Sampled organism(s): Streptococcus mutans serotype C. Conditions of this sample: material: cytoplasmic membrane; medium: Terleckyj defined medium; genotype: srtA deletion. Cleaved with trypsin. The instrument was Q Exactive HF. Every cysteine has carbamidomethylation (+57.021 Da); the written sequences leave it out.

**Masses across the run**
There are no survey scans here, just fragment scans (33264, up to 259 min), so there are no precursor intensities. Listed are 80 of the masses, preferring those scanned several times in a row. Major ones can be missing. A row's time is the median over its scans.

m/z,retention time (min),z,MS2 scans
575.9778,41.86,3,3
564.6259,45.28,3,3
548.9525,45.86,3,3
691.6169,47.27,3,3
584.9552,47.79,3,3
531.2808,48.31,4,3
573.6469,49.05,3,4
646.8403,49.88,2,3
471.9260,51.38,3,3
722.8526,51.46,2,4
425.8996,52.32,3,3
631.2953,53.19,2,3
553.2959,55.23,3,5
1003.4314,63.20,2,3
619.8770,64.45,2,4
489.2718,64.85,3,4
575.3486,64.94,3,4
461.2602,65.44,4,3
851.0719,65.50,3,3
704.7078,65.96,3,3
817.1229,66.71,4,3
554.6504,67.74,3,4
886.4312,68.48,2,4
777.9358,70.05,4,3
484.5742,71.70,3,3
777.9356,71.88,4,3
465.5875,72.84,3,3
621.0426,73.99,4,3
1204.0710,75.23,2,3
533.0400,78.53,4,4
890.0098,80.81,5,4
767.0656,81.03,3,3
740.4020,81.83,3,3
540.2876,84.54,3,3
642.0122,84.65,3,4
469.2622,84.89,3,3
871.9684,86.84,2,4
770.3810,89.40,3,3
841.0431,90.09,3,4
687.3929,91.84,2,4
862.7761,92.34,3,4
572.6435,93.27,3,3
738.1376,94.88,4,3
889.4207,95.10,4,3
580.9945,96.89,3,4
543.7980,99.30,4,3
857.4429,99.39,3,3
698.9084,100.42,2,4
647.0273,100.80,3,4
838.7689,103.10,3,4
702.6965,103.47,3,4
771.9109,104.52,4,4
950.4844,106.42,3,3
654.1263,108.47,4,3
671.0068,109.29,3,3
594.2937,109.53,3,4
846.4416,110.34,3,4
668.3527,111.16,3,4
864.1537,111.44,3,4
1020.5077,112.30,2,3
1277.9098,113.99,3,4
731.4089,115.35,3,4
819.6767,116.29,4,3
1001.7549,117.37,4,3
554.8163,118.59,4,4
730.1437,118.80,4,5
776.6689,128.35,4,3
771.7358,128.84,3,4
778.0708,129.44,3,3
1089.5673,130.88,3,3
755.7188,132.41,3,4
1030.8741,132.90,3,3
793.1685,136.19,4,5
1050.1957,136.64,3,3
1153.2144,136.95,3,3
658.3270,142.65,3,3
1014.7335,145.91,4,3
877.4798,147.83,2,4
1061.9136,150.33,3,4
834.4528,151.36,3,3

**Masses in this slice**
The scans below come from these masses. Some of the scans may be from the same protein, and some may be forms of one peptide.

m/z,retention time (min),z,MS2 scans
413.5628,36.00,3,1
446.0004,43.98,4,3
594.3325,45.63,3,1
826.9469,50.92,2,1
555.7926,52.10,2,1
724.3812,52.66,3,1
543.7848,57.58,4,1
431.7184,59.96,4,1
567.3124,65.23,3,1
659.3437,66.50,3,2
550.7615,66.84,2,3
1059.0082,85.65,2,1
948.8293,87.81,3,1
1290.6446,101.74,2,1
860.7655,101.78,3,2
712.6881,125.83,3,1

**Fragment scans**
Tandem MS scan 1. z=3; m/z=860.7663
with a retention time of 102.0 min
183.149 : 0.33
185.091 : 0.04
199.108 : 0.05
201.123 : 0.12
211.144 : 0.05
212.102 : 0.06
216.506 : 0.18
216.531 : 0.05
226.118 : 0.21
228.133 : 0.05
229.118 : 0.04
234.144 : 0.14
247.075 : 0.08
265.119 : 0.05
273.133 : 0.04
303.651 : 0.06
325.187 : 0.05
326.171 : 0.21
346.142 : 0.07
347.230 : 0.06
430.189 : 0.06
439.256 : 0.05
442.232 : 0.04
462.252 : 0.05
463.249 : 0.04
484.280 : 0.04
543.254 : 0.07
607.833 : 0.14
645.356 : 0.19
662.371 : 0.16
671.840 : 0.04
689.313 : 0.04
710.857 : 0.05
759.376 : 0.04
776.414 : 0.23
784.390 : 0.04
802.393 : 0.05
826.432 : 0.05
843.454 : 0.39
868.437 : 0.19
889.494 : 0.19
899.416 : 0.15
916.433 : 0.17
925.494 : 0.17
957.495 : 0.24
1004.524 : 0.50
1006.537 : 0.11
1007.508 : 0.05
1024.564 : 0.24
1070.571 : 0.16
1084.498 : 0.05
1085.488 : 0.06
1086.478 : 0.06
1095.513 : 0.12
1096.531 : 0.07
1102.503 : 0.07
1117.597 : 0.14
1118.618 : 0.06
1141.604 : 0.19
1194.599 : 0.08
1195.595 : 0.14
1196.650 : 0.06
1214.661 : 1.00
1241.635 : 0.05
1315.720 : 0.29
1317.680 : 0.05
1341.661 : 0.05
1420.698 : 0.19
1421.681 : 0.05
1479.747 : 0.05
Annotated peaks: none made
Candidate sequences: no confident match

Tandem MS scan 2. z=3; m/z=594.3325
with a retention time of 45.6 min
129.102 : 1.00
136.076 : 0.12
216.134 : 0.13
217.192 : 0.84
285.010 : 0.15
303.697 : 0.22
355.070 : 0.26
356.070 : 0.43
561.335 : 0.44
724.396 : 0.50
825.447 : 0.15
Annotated peaks: 724.396 = y6; 561.335 = y5; 825.447 = y7; 136.076 = Imm-Y
Candidate sequences: {"KVEVSKDGLTYTATLR": "about even"}
From: Oligopeptide ABC transporter, substrate-binding protein OppA (oppA, Q8DW25), if the peptide is right

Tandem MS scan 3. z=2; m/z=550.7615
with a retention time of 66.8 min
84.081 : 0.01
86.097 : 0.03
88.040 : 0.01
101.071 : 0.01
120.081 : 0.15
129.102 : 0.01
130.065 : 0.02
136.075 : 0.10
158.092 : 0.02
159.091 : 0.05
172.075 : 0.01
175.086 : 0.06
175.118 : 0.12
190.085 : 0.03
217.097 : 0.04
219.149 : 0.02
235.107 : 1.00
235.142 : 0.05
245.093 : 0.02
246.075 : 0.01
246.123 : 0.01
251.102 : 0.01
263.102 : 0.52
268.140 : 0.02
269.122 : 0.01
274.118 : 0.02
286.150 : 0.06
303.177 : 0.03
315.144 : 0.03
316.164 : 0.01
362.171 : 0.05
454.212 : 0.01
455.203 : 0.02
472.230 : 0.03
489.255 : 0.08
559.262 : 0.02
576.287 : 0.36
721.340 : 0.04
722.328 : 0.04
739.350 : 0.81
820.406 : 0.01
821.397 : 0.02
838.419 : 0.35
Annotated peaks: 235.107 = a2; 739.350 = y5; 263.102 = b2; 576.287 = y4; 838.419 = y6; 120.081 = Imm-F; 175.118 = y1; 136.075 = Imm-Y; 489.255 = y3; 286.150 = y2-17; 362.171 = b3; 159.091 = Imm-W; 722.328 = y5-17; 721.340 = y5-18; 303.177 = y2; 472.230 = y3-17; 315.144 = int WQ; 559.262 = y4-17; 274.118 = int SW; 245.093 = b2-18; 821.397 = y6-17; 158.092 = y1-17; 820.406 = y6-18; 101.071 = Imm-Q; 88.040 = a1; 246.123 = int SW-28; 251.102 = int YS
Candidate sequences: {"DFVYSWQR": "almost certain"}
From: Oligopeptide ABC transporter, substrate-binding protein OppA (oppA, Q8DW25)

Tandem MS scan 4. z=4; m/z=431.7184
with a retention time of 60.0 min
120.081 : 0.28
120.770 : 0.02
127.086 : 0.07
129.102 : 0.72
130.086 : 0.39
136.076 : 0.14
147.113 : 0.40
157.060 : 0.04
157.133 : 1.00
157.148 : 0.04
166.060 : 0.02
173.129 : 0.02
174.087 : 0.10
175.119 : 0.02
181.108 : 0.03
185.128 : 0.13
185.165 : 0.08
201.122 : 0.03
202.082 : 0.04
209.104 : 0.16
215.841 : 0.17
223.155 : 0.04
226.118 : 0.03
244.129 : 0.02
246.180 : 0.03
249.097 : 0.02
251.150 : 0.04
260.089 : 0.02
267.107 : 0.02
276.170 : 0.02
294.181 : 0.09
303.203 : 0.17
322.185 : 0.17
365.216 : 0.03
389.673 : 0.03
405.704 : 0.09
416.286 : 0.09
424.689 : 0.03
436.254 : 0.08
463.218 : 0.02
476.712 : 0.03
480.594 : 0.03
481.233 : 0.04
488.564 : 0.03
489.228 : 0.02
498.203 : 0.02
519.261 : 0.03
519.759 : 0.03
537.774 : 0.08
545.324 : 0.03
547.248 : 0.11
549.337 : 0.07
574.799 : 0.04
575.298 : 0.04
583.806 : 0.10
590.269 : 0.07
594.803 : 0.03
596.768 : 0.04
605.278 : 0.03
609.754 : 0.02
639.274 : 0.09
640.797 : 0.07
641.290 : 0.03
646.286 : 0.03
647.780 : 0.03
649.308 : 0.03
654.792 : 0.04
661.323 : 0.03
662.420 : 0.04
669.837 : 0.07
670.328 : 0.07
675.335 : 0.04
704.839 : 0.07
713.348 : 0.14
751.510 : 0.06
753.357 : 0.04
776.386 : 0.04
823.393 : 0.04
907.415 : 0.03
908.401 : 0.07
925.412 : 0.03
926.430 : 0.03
Annotated peaks: 157.133 = a2; 129.102 = y1-18; 147.113 = y1; 130.086 = y1-17; 303.203 = y3; 713.348 = y13^2; 185.128 = b2; 174.087 = int NS-28; 583.806 = y10^2; 416.286 = y4; 704.839 = y13-17^2; 669.837 = y12^2; 590.269 = b11^2; 908.401 = y8-17; 202.082 = int NS; 575.298 = y10-17^2; 574.799 = y10-18^2; 654.792 = b12^2; 661.323 = y12-17^2; 246.180 = y2; 476.712 = b9^2; 545.324 = y5; 907.415 = y8-18; 463.218 = y8^2; 260.089 = int SGD
Candidate sequences: {"AINSGDIKDLNELGVK, carrying a calcium ion in place of two protons (+37.947 Da) at an undetermined site": "highly likely"}
From: Oligopeptide ABC transporter, substrate-binding protein OppA (oppA, Q8DW25)

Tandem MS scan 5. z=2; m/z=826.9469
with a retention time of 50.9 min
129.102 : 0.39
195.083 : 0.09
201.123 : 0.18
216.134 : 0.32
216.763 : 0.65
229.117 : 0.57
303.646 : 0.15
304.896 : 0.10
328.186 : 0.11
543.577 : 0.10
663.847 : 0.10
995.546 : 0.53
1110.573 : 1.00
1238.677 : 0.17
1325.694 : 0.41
Annotated peaks: 1110.573 = y10; 229.117 = b2; 995.546 = y9; 1325.694 = y12; 216.134 = int SK; 201.123 = a2; 1238.677 = y11; 328.186 = b3
Candidate sequences: {"VEVSKDGLTYTATLR": "highly likely"}
From: Oligopeptide ABC transporter, substrate-binding protein OppA (oppA, Q8DW25)

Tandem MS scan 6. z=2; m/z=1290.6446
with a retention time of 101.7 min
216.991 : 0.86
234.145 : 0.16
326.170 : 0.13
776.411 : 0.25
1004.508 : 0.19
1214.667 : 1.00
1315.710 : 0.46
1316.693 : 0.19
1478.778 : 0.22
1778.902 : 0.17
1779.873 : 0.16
Annotated peaks: none made
Candidate sequences: unknown

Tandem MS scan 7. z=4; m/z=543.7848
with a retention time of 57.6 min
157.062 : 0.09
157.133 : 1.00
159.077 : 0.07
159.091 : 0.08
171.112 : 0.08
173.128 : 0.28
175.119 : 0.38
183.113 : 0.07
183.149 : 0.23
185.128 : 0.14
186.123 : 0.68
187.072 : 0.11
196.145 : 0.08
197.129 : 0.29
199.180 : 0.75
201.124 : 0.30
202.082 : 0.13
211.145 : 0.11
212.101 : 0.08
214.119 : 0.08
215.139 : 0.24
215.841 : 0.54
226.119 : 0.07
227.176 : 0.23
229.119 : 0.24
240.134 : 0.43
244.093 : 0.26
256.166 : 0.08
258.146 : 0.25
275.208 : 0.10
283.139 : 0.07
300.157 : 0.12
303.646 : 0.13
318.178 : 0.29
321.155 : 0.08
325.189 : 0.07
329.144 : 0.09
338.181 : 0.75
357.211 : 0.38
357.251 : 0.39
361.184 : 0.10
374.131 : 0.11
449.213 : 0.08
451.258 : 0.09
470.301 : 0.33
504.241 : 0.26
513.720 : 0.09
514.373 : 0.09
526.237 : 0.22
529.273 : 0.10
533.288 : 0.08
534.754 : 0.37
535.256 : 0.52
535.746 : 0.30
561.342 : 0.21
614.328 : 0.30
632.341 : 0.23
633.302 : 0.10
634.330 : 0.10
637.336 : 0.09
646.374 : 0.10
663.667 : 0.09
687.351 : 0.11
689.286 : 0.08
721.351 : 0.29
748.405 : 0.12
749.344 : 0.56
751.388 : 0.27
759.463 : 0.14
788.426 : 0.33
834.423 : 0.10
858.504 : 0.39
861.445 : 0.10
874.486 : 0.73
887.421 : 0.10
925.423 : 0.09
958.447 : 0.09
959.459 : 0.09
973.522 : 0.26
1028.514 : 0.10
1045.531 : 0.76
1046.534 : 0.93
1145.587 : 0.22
Annotated peaks: 157.133 = a2; 788.426 = y8; 614.328 = y6-18; 318.178 = y3; 721.351 = b14^2; 751.388 = y14^2; 504.241 = y5; 632.341 = y6; 1145.587 = y11; 185.128 = b2; 687.351 = y13^2; 861.445 = b17-18^2; 451.258 = y9^2; 449.213 = b9-17^2
Candidate sequences: {"AINSGDIKDLN(deam)ELGVKADGNK": "more likely than not", "AIN(deam)SGDIKDLNELGVKADGNK": "less likely"}
The peaks do not settle the modification site.
From: Oligopeptide ABC transporter, substrate-binding protein OppA (oppA, Q8DW25)

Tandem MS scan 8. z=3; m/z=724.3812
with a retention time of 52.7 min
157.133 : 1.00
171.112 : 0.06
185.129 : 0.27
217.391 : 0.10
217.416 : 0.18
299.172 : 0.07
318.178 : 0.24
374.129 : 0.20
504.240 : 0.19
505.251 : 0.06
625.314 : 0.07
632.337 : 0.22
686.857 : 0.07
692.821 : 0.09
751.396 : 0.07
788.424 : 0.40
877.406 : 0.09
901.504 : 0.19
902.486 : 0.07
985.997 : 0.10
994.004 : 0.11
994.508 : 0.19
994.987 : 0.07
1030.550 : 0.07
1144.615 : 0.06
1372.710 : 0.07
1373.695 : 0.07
Annotated peaks: 157.133 = a2; 788.424 = y8; 185.129 = b2; 318.178 = y3; 632.337 = y6; 374.129 = int NSGD; 994.508 = y19^2 13C; 901.504 = y9; 504.240 = y5; 994.004 = y19^2; 1372.710 = y13; 1030.550 = y10; 299.172 = b3; 686.857 = y13^2; 171.112 = int LG
Candidate sequences: {"AINSGDIKDLNELGVKADGNK": "almost certain"}
From: Oligopeptide ABC transporter, substrate-binding protein OppA (oppA, Q8DW25)

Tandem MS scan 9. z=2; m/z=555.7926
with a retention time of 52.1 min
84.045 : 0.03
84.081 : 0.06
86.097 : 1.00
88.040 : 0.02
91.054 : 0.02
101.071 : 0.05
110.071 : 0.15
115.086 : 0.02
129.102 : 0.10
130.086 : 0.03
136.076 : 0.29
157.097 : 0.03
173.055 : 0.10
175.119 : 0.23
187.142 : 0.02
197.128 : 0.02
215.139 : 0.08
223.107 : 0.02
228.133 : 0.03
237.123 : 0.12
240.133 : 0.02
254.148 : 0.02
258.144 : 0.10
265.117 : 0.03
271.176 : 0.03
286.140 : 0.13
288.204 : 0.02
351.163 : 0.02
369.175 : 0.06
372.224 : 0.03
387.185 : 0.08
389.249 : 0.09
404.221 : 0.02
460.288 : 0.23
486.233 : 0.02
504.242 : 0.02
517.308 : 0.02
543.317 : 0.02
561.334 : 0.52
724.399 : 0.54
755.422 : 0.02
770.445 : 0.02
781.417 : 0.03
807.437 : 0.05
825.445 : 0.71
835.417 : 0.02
Annotated peaks: 86.097 = Imm-L/I; 825.445 = y7; 724.399 = y6; 561.334 = y5; 136.076 = Imm-Y; 175.119 = y1; 460.288 = y4; 286.140 = b3; 237.123 = int TY-28; 173.055 = b2; 258.144 = a3; 389.249 = y3; 215.139 = int LT; 387.185 = b4; 369.175 = b4-18; 807.437 = y7-18; 372.224 = y3-17; 265.117 = int TY; 271.176 = y2-17; 197.128 = int LT-18; 543.317 = y5-18; 404.221 = y7-18^2; 288.204 = y2; 187.142 = int LT-28; 88.040 = a1
Candidate sequences: {"DGLTYTATLR": "almost certain"}
From: Oligopeptide ABC transporter, substrate-binding protein OppA (oppA, Q8DW25)

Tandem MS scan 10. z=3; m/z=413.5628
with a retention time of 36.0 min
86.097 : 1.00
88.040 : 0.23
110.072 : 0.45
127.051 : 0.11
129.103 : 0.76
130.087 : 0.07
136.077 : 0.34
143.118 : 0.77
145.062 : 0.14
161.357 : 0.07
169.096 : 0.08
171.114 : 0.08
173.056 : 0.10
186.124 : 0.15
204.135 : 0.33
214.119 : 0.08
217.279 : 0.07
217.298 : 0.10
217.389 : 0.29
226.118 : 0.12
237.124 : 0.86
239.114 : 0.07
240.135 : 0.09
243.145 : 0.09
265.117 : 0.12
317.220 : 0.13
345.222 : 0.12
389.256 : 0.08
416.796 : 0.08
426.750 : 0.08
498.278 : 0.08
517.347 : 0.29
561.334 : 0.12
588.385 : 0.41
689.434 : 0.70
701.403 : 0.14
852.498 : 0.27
Compared with scan 9, the neutral mass is about 128.10 Da heavier. Recurring here: that scan's b2. Shifted by that mass: that scan's y3 to 517.347 (y4 here), y4 to 588.385 (y5 here), y5 to 689.434 (y6 here), y6 to 852.498 (y7 here).
Annotated peaks: 86.097 = Imm-L/I; 237.124 = int TY-28; 143.118 = int GL-28; 129.103 = y1-18; 689.434 = y6; 588.385 = y5; 136.077 = Imm-Y; 517.347 = y4; 852.498 = y7; 88.040 = a1; 145.062 = a2; 265.117 = int TY; 345.222 = y6^2; 173.056 = b2; 426.750 = y7^2; 171.114 = int GL; 130.087 = y1-17
Candidate sequences: {"DGLTYTATLRK": "almost certain"}
From: Oligopeptide ABC transporter, substrate-binding protein OppA (oppA, Q8DW25)

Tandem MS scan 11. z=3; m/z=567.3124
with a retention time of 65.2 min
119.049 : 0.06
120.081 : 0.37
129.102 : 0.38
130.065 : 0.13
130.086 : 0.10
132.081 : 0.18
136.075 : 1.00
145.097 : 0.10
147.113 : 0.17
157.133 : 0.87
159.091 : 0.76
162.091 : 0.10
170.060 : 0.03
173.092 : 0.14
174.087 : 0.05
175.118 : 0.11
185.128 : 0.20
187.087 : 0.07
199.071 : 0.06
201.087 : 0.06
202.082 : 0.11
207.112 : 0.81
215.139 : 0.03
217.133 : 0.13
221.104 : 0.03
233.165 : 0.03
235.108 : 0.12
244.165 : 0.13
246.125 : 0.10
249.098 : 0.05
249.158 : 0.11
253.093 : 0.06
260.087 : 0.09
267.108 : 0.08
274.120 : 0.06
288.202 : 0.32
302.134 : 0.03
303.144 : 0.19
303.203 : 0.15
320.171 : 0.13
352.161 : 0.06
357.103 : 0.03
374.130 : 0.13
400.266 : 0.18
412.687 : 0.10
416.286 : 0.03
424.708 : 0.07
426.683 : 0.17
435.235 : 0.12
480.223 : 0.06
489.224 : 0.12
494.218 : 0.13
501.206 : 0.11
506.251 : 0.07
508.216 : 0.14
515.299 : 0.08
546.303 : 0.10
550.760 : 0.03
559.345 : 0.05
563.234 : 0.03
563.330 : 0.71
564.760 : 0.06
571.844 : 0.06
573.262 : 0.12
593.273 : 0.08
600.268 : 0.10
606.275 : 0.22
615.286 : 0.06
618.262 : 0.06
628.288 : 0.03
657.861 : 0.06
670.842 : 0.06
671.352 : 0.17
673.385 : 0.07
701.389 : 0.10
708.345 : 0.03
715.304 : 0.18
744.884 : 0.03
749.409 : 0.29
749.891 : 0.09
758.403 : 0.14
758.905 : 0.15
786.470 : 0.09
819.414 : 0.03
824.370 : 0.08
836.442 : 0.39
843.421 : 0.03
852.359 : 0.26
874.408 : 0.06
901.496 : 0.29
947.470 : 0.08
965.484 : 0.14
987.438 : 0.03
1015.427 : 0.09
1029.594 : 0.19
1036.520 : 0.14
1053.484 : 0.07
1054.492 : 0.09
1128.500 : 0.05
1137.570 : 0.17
Against scan 4, this peptide measures about 23.93 Da lighter. Recurring here: scan 4's b2, y1, y3 and y4. Moved by the same mass, divided by the ion's charge: scan 4's y10^2 to 571.844, y12^2 to 657.861, y13^2 to 701.389.
Annotated peaks: 157.133 = a2; 563.330 = y10-17^2; 129.102 = y1-18; 901.496 = y8; 185.128 = b2; 1029.594 = y9; 147.113 = y1; 303.203 = y3; 758.905 = y14^2 13C; 758.403 = y14^2; 374.130 = int NSGD; 130.086 = y1-17; 701.389 = y13^2; 260.087 = int SGD; 749.891 = y14-17^2; 786.470 = y7; 515.299 = y9^2; 673.385 = y6; 657.861 = y12^2; 571.844 = y10^2; 559.345 = y5; 416.286 = y4
Candidate sequences: {"AINSGDIKDLNE(me)LGVK": "highly likely"}
From: Oligopeptide ABC transporter, substrate-binding protein OppA (oppA, Q8DW25)

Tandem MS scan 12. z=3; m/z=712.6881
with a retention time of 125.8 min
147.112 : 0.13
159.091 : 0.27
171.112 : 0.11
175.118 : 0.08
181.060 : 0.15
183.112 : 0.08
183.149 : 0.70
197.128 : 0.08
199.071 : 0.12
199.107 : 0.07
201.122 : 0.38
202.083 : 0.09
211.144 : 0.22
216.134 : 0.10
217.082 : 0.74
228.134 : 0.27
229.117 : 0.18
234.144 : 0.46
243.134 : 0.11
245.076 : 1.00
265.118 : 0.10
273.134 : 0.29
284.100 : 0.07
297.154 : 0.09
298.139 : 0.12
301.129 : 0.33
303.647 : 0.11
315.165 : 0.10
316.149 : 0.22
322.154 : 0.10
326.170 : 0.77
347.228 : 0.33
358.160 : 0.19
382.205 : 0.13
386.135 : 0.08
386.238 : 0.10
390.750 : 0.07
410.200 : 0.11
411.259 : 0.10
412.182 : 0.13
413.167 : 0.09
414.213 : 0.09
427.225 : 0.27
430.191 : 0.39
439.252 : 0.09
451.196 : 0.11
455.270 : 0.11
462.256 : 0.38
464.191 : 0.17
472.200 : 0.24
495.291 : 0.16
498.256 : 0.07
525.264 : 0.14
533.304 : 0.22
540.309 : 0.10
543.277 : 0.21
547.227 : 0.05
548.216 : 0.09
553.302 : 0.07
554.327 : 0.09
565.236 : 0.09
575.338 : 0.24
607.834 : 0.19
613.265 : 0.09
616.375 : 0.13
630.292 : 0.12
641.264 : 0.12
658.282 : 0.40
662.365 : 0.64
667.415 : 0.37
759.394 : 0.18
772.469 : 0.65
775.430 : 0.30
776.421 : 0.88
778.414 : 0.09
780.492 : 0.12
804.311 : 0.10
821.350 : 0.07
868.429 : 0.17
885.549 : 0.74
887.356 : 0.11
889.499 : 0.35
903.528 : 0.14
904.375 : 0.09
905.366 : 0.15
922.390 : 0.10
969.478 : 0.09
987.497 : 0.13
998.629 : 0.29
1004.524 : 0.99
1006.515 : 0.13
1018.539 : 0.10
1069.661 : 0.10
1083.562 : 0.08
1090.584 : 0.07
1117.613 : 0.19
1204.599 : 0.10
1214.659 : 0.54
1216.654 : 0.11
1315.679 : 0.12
Annotated peaks: none made
Candidate sequences: unidentified

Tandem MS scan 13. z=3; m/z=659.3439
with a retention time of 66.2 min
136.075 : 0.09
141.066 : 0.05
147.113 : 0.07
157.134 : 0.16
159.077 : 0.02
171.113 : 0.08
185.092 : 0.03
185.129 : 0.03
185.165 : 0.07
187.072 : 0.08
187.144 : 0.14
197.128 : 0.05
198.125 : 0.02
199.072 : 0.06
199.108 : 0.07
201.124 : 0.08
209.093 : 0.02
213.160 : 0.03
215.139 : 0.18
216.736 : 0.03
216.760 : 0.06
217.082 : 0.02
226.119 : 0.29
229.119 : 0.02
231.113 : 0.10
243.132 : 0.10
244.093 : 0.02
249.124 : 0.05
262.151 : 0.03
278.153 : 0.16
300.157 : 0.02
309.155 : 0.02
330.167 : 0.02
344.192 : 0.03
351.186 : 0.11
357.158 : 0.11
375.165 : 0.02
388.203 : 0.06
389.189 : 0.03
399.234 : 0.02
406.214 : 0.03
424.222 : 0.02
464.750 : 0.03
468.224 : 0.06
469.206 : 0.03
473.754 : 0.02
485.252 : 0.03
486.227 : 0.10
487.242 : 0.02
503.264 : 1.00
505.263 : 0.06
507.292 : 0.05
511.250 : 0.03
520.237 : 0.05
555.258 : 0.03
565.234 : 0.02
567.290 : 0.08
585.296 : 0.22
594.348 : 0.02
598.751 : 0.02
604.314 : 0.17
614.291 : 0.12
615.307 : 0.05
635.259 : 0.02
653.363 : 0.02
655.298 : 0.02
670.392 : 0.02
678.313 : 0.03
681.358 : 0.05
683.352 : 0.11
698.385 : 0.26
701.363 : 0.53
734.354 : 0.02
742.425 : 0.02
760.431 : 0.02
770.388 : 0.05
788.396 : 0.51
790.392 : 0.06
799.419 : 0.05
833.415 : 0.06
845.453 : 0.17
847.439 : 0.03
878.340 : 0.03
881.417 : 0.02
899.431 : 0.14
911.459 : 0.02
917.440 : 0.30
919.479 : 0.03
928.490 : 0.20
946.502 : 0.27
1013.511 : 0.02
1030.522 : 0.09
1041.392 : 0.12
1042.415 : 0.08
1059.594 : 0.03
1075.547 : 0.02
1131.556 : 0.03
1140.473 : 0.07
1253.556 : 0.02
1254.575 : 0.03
Annotated peaks: 503.264 = y4; 701.363 = y6; 788.396 = y7; 917.440 = y8; 226.119 = int PQ; 946.502 = b9; 698.385 = b7; 585.296 = b6; 928.490 = b9-18; 215.139 = int TL; 604.314 = y5; 845.453 = b8; 278.153 = y2; 899.431 = y8-18; 187.144 = int TL-28; 357.158 = int PQM; 683.352 = y6-18; 351.186 = y6^2; 486.227 = b5; 231.113 = int FT-18; 243.132 = int LE; 1030.522 = y9; 171.113 = int PT-28; 567.290 = b6-18; 187.072 = b2; 147.113 = y1; 199.108 = int PT; 185.165 = int VI-28; 388.203 = y3-18; 199.072 = int ES-18; 468.224 = b5-18; 681.358 = b7-17; 770.388 = y7-18; 197.128 = int TL-18; 249.124 = int FT; 213.160 = int VI; 406.214 = y3; 464.750 = b9-18^2; 485.252 = y4-18; 469.206 = b5-17; 185.092 = int SP; 555.258 = int PTPQM; 389.189 = y3-17; 1059.594 = b10; 424.222 = int PTPQ; 159.077 = a2; 1013.511 = y9-17; 399.234 = int GNKV; 473.754 = b9^2; 198.125 = int PQ-28; 244.093 = b3; 330.167 = int LES; 670.392 = a7; 217.082 = int ES
Candidate sequences: {"ADGNKVIFTLESPTPQMK": "almost certain"}
From: Oligopeptide ABC transporter, substrate-binding protein OppA (oppA, Q8DW25)

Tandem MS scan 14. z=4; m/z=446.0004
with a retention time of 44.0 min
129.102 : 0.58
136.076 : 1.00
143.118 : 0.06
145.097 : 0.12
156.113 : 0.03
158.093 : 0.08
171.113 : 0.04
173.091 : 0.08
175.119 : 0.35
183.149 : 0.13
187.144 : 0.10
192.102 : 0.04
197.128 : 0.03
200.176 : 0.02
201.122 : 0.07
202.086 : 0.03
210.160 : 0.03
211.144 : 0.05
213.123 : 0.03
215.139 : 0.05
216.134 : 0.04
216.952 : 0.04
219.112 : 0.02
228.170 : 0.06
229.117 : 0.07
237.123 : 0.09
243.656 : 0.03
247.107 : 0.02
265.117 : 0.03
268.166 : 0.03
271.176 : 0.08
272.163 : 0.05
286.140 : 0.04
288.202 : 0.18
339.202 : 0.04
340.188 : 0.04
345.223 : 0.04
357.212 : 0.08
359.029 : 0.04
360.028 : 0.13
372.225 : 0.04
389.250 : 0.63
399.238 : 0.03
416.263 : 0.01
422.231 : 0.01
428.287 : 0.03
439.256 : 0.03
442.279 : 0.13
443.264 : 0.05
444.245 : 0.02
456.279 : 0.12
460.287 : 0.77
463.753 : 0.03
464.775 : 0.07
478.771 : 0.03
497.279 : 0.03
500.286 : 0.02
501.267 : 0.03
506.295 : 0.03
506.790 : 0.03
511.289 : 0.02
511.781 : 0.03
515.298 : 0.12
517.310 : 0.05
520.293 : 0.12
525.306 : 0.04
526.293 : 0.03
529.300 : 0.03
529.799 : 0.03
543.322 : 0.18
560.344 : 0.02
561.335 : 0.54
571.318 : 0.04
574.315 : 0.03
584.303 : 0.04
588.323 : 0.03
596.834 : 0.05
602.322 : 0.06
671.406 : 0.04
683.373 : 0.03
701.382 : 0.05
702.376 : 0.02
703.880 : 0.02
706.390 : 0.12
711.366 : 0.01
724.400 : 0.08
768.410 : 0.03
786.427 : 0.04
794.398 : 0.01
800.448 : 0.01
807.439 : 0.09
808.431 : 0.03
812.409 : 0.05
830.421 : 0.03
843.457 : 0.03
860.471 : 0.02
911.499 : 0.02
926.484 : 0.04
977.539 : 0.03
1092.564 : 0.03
Compared with scan 9, the neutral mass is about 670.40 Da heavier. Recurring here: scan 9's y1, y2, y3, y4, y5 and y6. Shifted by that mass: that scan's b2 to 843.457 (b8 here).
Annotated peaks: 136.076 = Imm-Y; 460.287 = y4; 389.250 = y3; 561.335 = y5; 175.119 = y1; 288.202 = y2; 442.279 = y4-18; 145.097 = int TA-28; 520.293 = b10-18^2; 706.390 = y6-18; 456.279 = b4; 187.144 = int LT-28; 237.123 = int TY-28; 807.439 = y7-18; 271.176 = y2-17; 357.212 = b3; 158.093 = y1-17; 724.400 = y6; 173.091 = int TA; 229.117 = int VE; 201.122 = int VE-28; 228.170 = b2; 602.322 = b11-17^2; 143.118 = int GL-28; 272.163 = b5^2; 211.144 = b2-17; 215.139 = int LT; 443.264 = y4-17; 340.188 = b3-17; 216.134 = int SK; 671.406 = b6; 171.113 = int GL; 372.225 = y3-17; 286.140 = int DGL; 339.202 = b3-18; 786.427 = b7; 525.306 = b5-18; 210.160 = b2-18; 529.799 = b10^2 13C; 439.256 = b4-17; 1092.564 = y10-18; 428.287 = a4; 197.128 = int LT-18; 529.300 = b10^2; 265.117 = int TY; 977.539 = y9-18; 843.457 = b8; 526.293 = b5-17; 478.771 = b9^2; 247.107 = int TY-18; 703.880 = y13-18^2; 444.245 = int EVSK; 200.176 = a2; 422.231 = b8^2
Candidate sequences: {"KVEVSKDGLTYTATLR": "almost certain"}
From: Oligopeptide ABC transporter, substrate-binding protein OppA (oppA, Q8DW25)

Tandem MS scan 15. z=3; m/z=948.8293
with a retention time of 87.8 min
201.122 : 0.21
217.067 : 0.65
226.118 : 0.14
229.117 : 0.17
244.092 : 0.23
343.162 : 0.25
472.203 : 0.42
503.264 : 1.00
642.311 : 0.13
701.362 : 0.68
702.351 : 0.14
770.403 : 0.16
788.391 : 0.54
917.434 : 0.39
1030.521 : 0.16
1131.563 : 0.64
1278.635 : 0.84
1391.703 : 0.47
Against scan 13, the neutral mass is about 868.46 Da heavier. Shared peaks include that scan's y4, y6, y7, y8 and y9.
Annotated peaks: 503.264 = y4; 1278.635 = y11; 701.362 = y6; 1131.563 = y10; 788.391 = y7; 1391.703 = y12; 472.203 = b4; 917.434 = y8; 343.162 = b3; 244.092 = int NE; 201.122 = a2; 229.117 = b2; 1030.521 = y9; 226.118 = int PQ; 642.311 = b6
Candidate sequences: {"DLNELGVKADGNKVIFTLESPTPQMK": "highly likely"}
From: Oligopeptide ABC transporter, substrate-binding protein OppA (oppA, Q8DW25)

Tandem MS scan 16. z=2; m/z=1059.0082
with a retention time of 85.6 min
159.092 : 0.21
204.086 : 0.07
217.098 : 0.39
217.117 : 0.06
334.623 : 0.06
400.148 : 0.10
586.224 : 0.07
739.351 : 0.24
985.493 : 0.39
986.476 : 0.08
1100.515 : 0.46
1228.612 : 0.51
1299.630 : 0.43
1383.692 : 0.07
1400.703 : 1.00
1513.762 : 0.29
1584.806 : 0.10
Annotated peaks: 1400.703 = y11; 1228.612 = y9; 1100.515 = y8; 1299.630 = y10; 985.493 = y7; 1513.762 = y12; 739.351 = y5; 159.092 = Imm-W; 1584.806 = y13; 1383.692 = y11-17; 586.224 = b6-18
Candidate sequences: {"WSDGSAITAKDFVYSWQR": "highly likely"}
From: Oligopeptide ABC transporter, substrate-binding protein OppA (oppA, Q8DW25)

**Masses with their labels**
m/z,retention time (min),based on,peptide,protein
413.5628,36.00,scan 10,DGLTYTATLRK,oppA
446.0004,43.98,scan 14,KVEVSKDGLTYTATLR,oppA
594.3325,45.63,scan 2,KVEVSKDGLTYTATLR (uncertain),"oppA, if the peptide is right"
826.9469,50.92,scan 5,VEVSKDGLTYTATLR,oppA
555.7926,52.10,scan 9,DGLTYTATLR,oppA
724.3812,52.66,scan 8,AINSGDIKDLNELGVKADGNK,oppA
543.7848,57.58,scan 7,AINSGDIKDLN(deam)ELGVKADGNK (site uncertain),oppA
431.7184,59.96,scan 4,AINSGDIKDLNELGVK with a calcium ion in place of two protons (+37.947 Da) (unlocalised),oppA
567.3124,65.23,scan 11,AINSGDIKDLNE(me)LGVK,oppA
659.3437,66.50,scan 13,ADGNKVIFTLESPTPQMK,oppA
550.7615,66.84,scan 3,DFVYSWQR,oppA
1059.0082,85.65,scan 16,WSDGSAITAKDFVYSWQR,oppA
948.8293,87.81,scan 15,DLNELGVKADGNKVIFTLESPTPQMK,oppA
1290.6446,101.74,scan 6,unknown,-
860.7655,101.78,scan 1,unknown,-
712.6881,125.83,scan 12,unknown,-

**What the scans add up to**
- Scans 3, 4, 5, 7, 8, 9, 10, 11, 13, 14, 15 and 16: 10 peptides of Oligopeptide ABC transporter, substrate-binding protein OppA (oppA, Q8DW25). These scans cover residues 88-104, 108-125 and 149-182 of its 549 residues. Scan 2 may belong here too.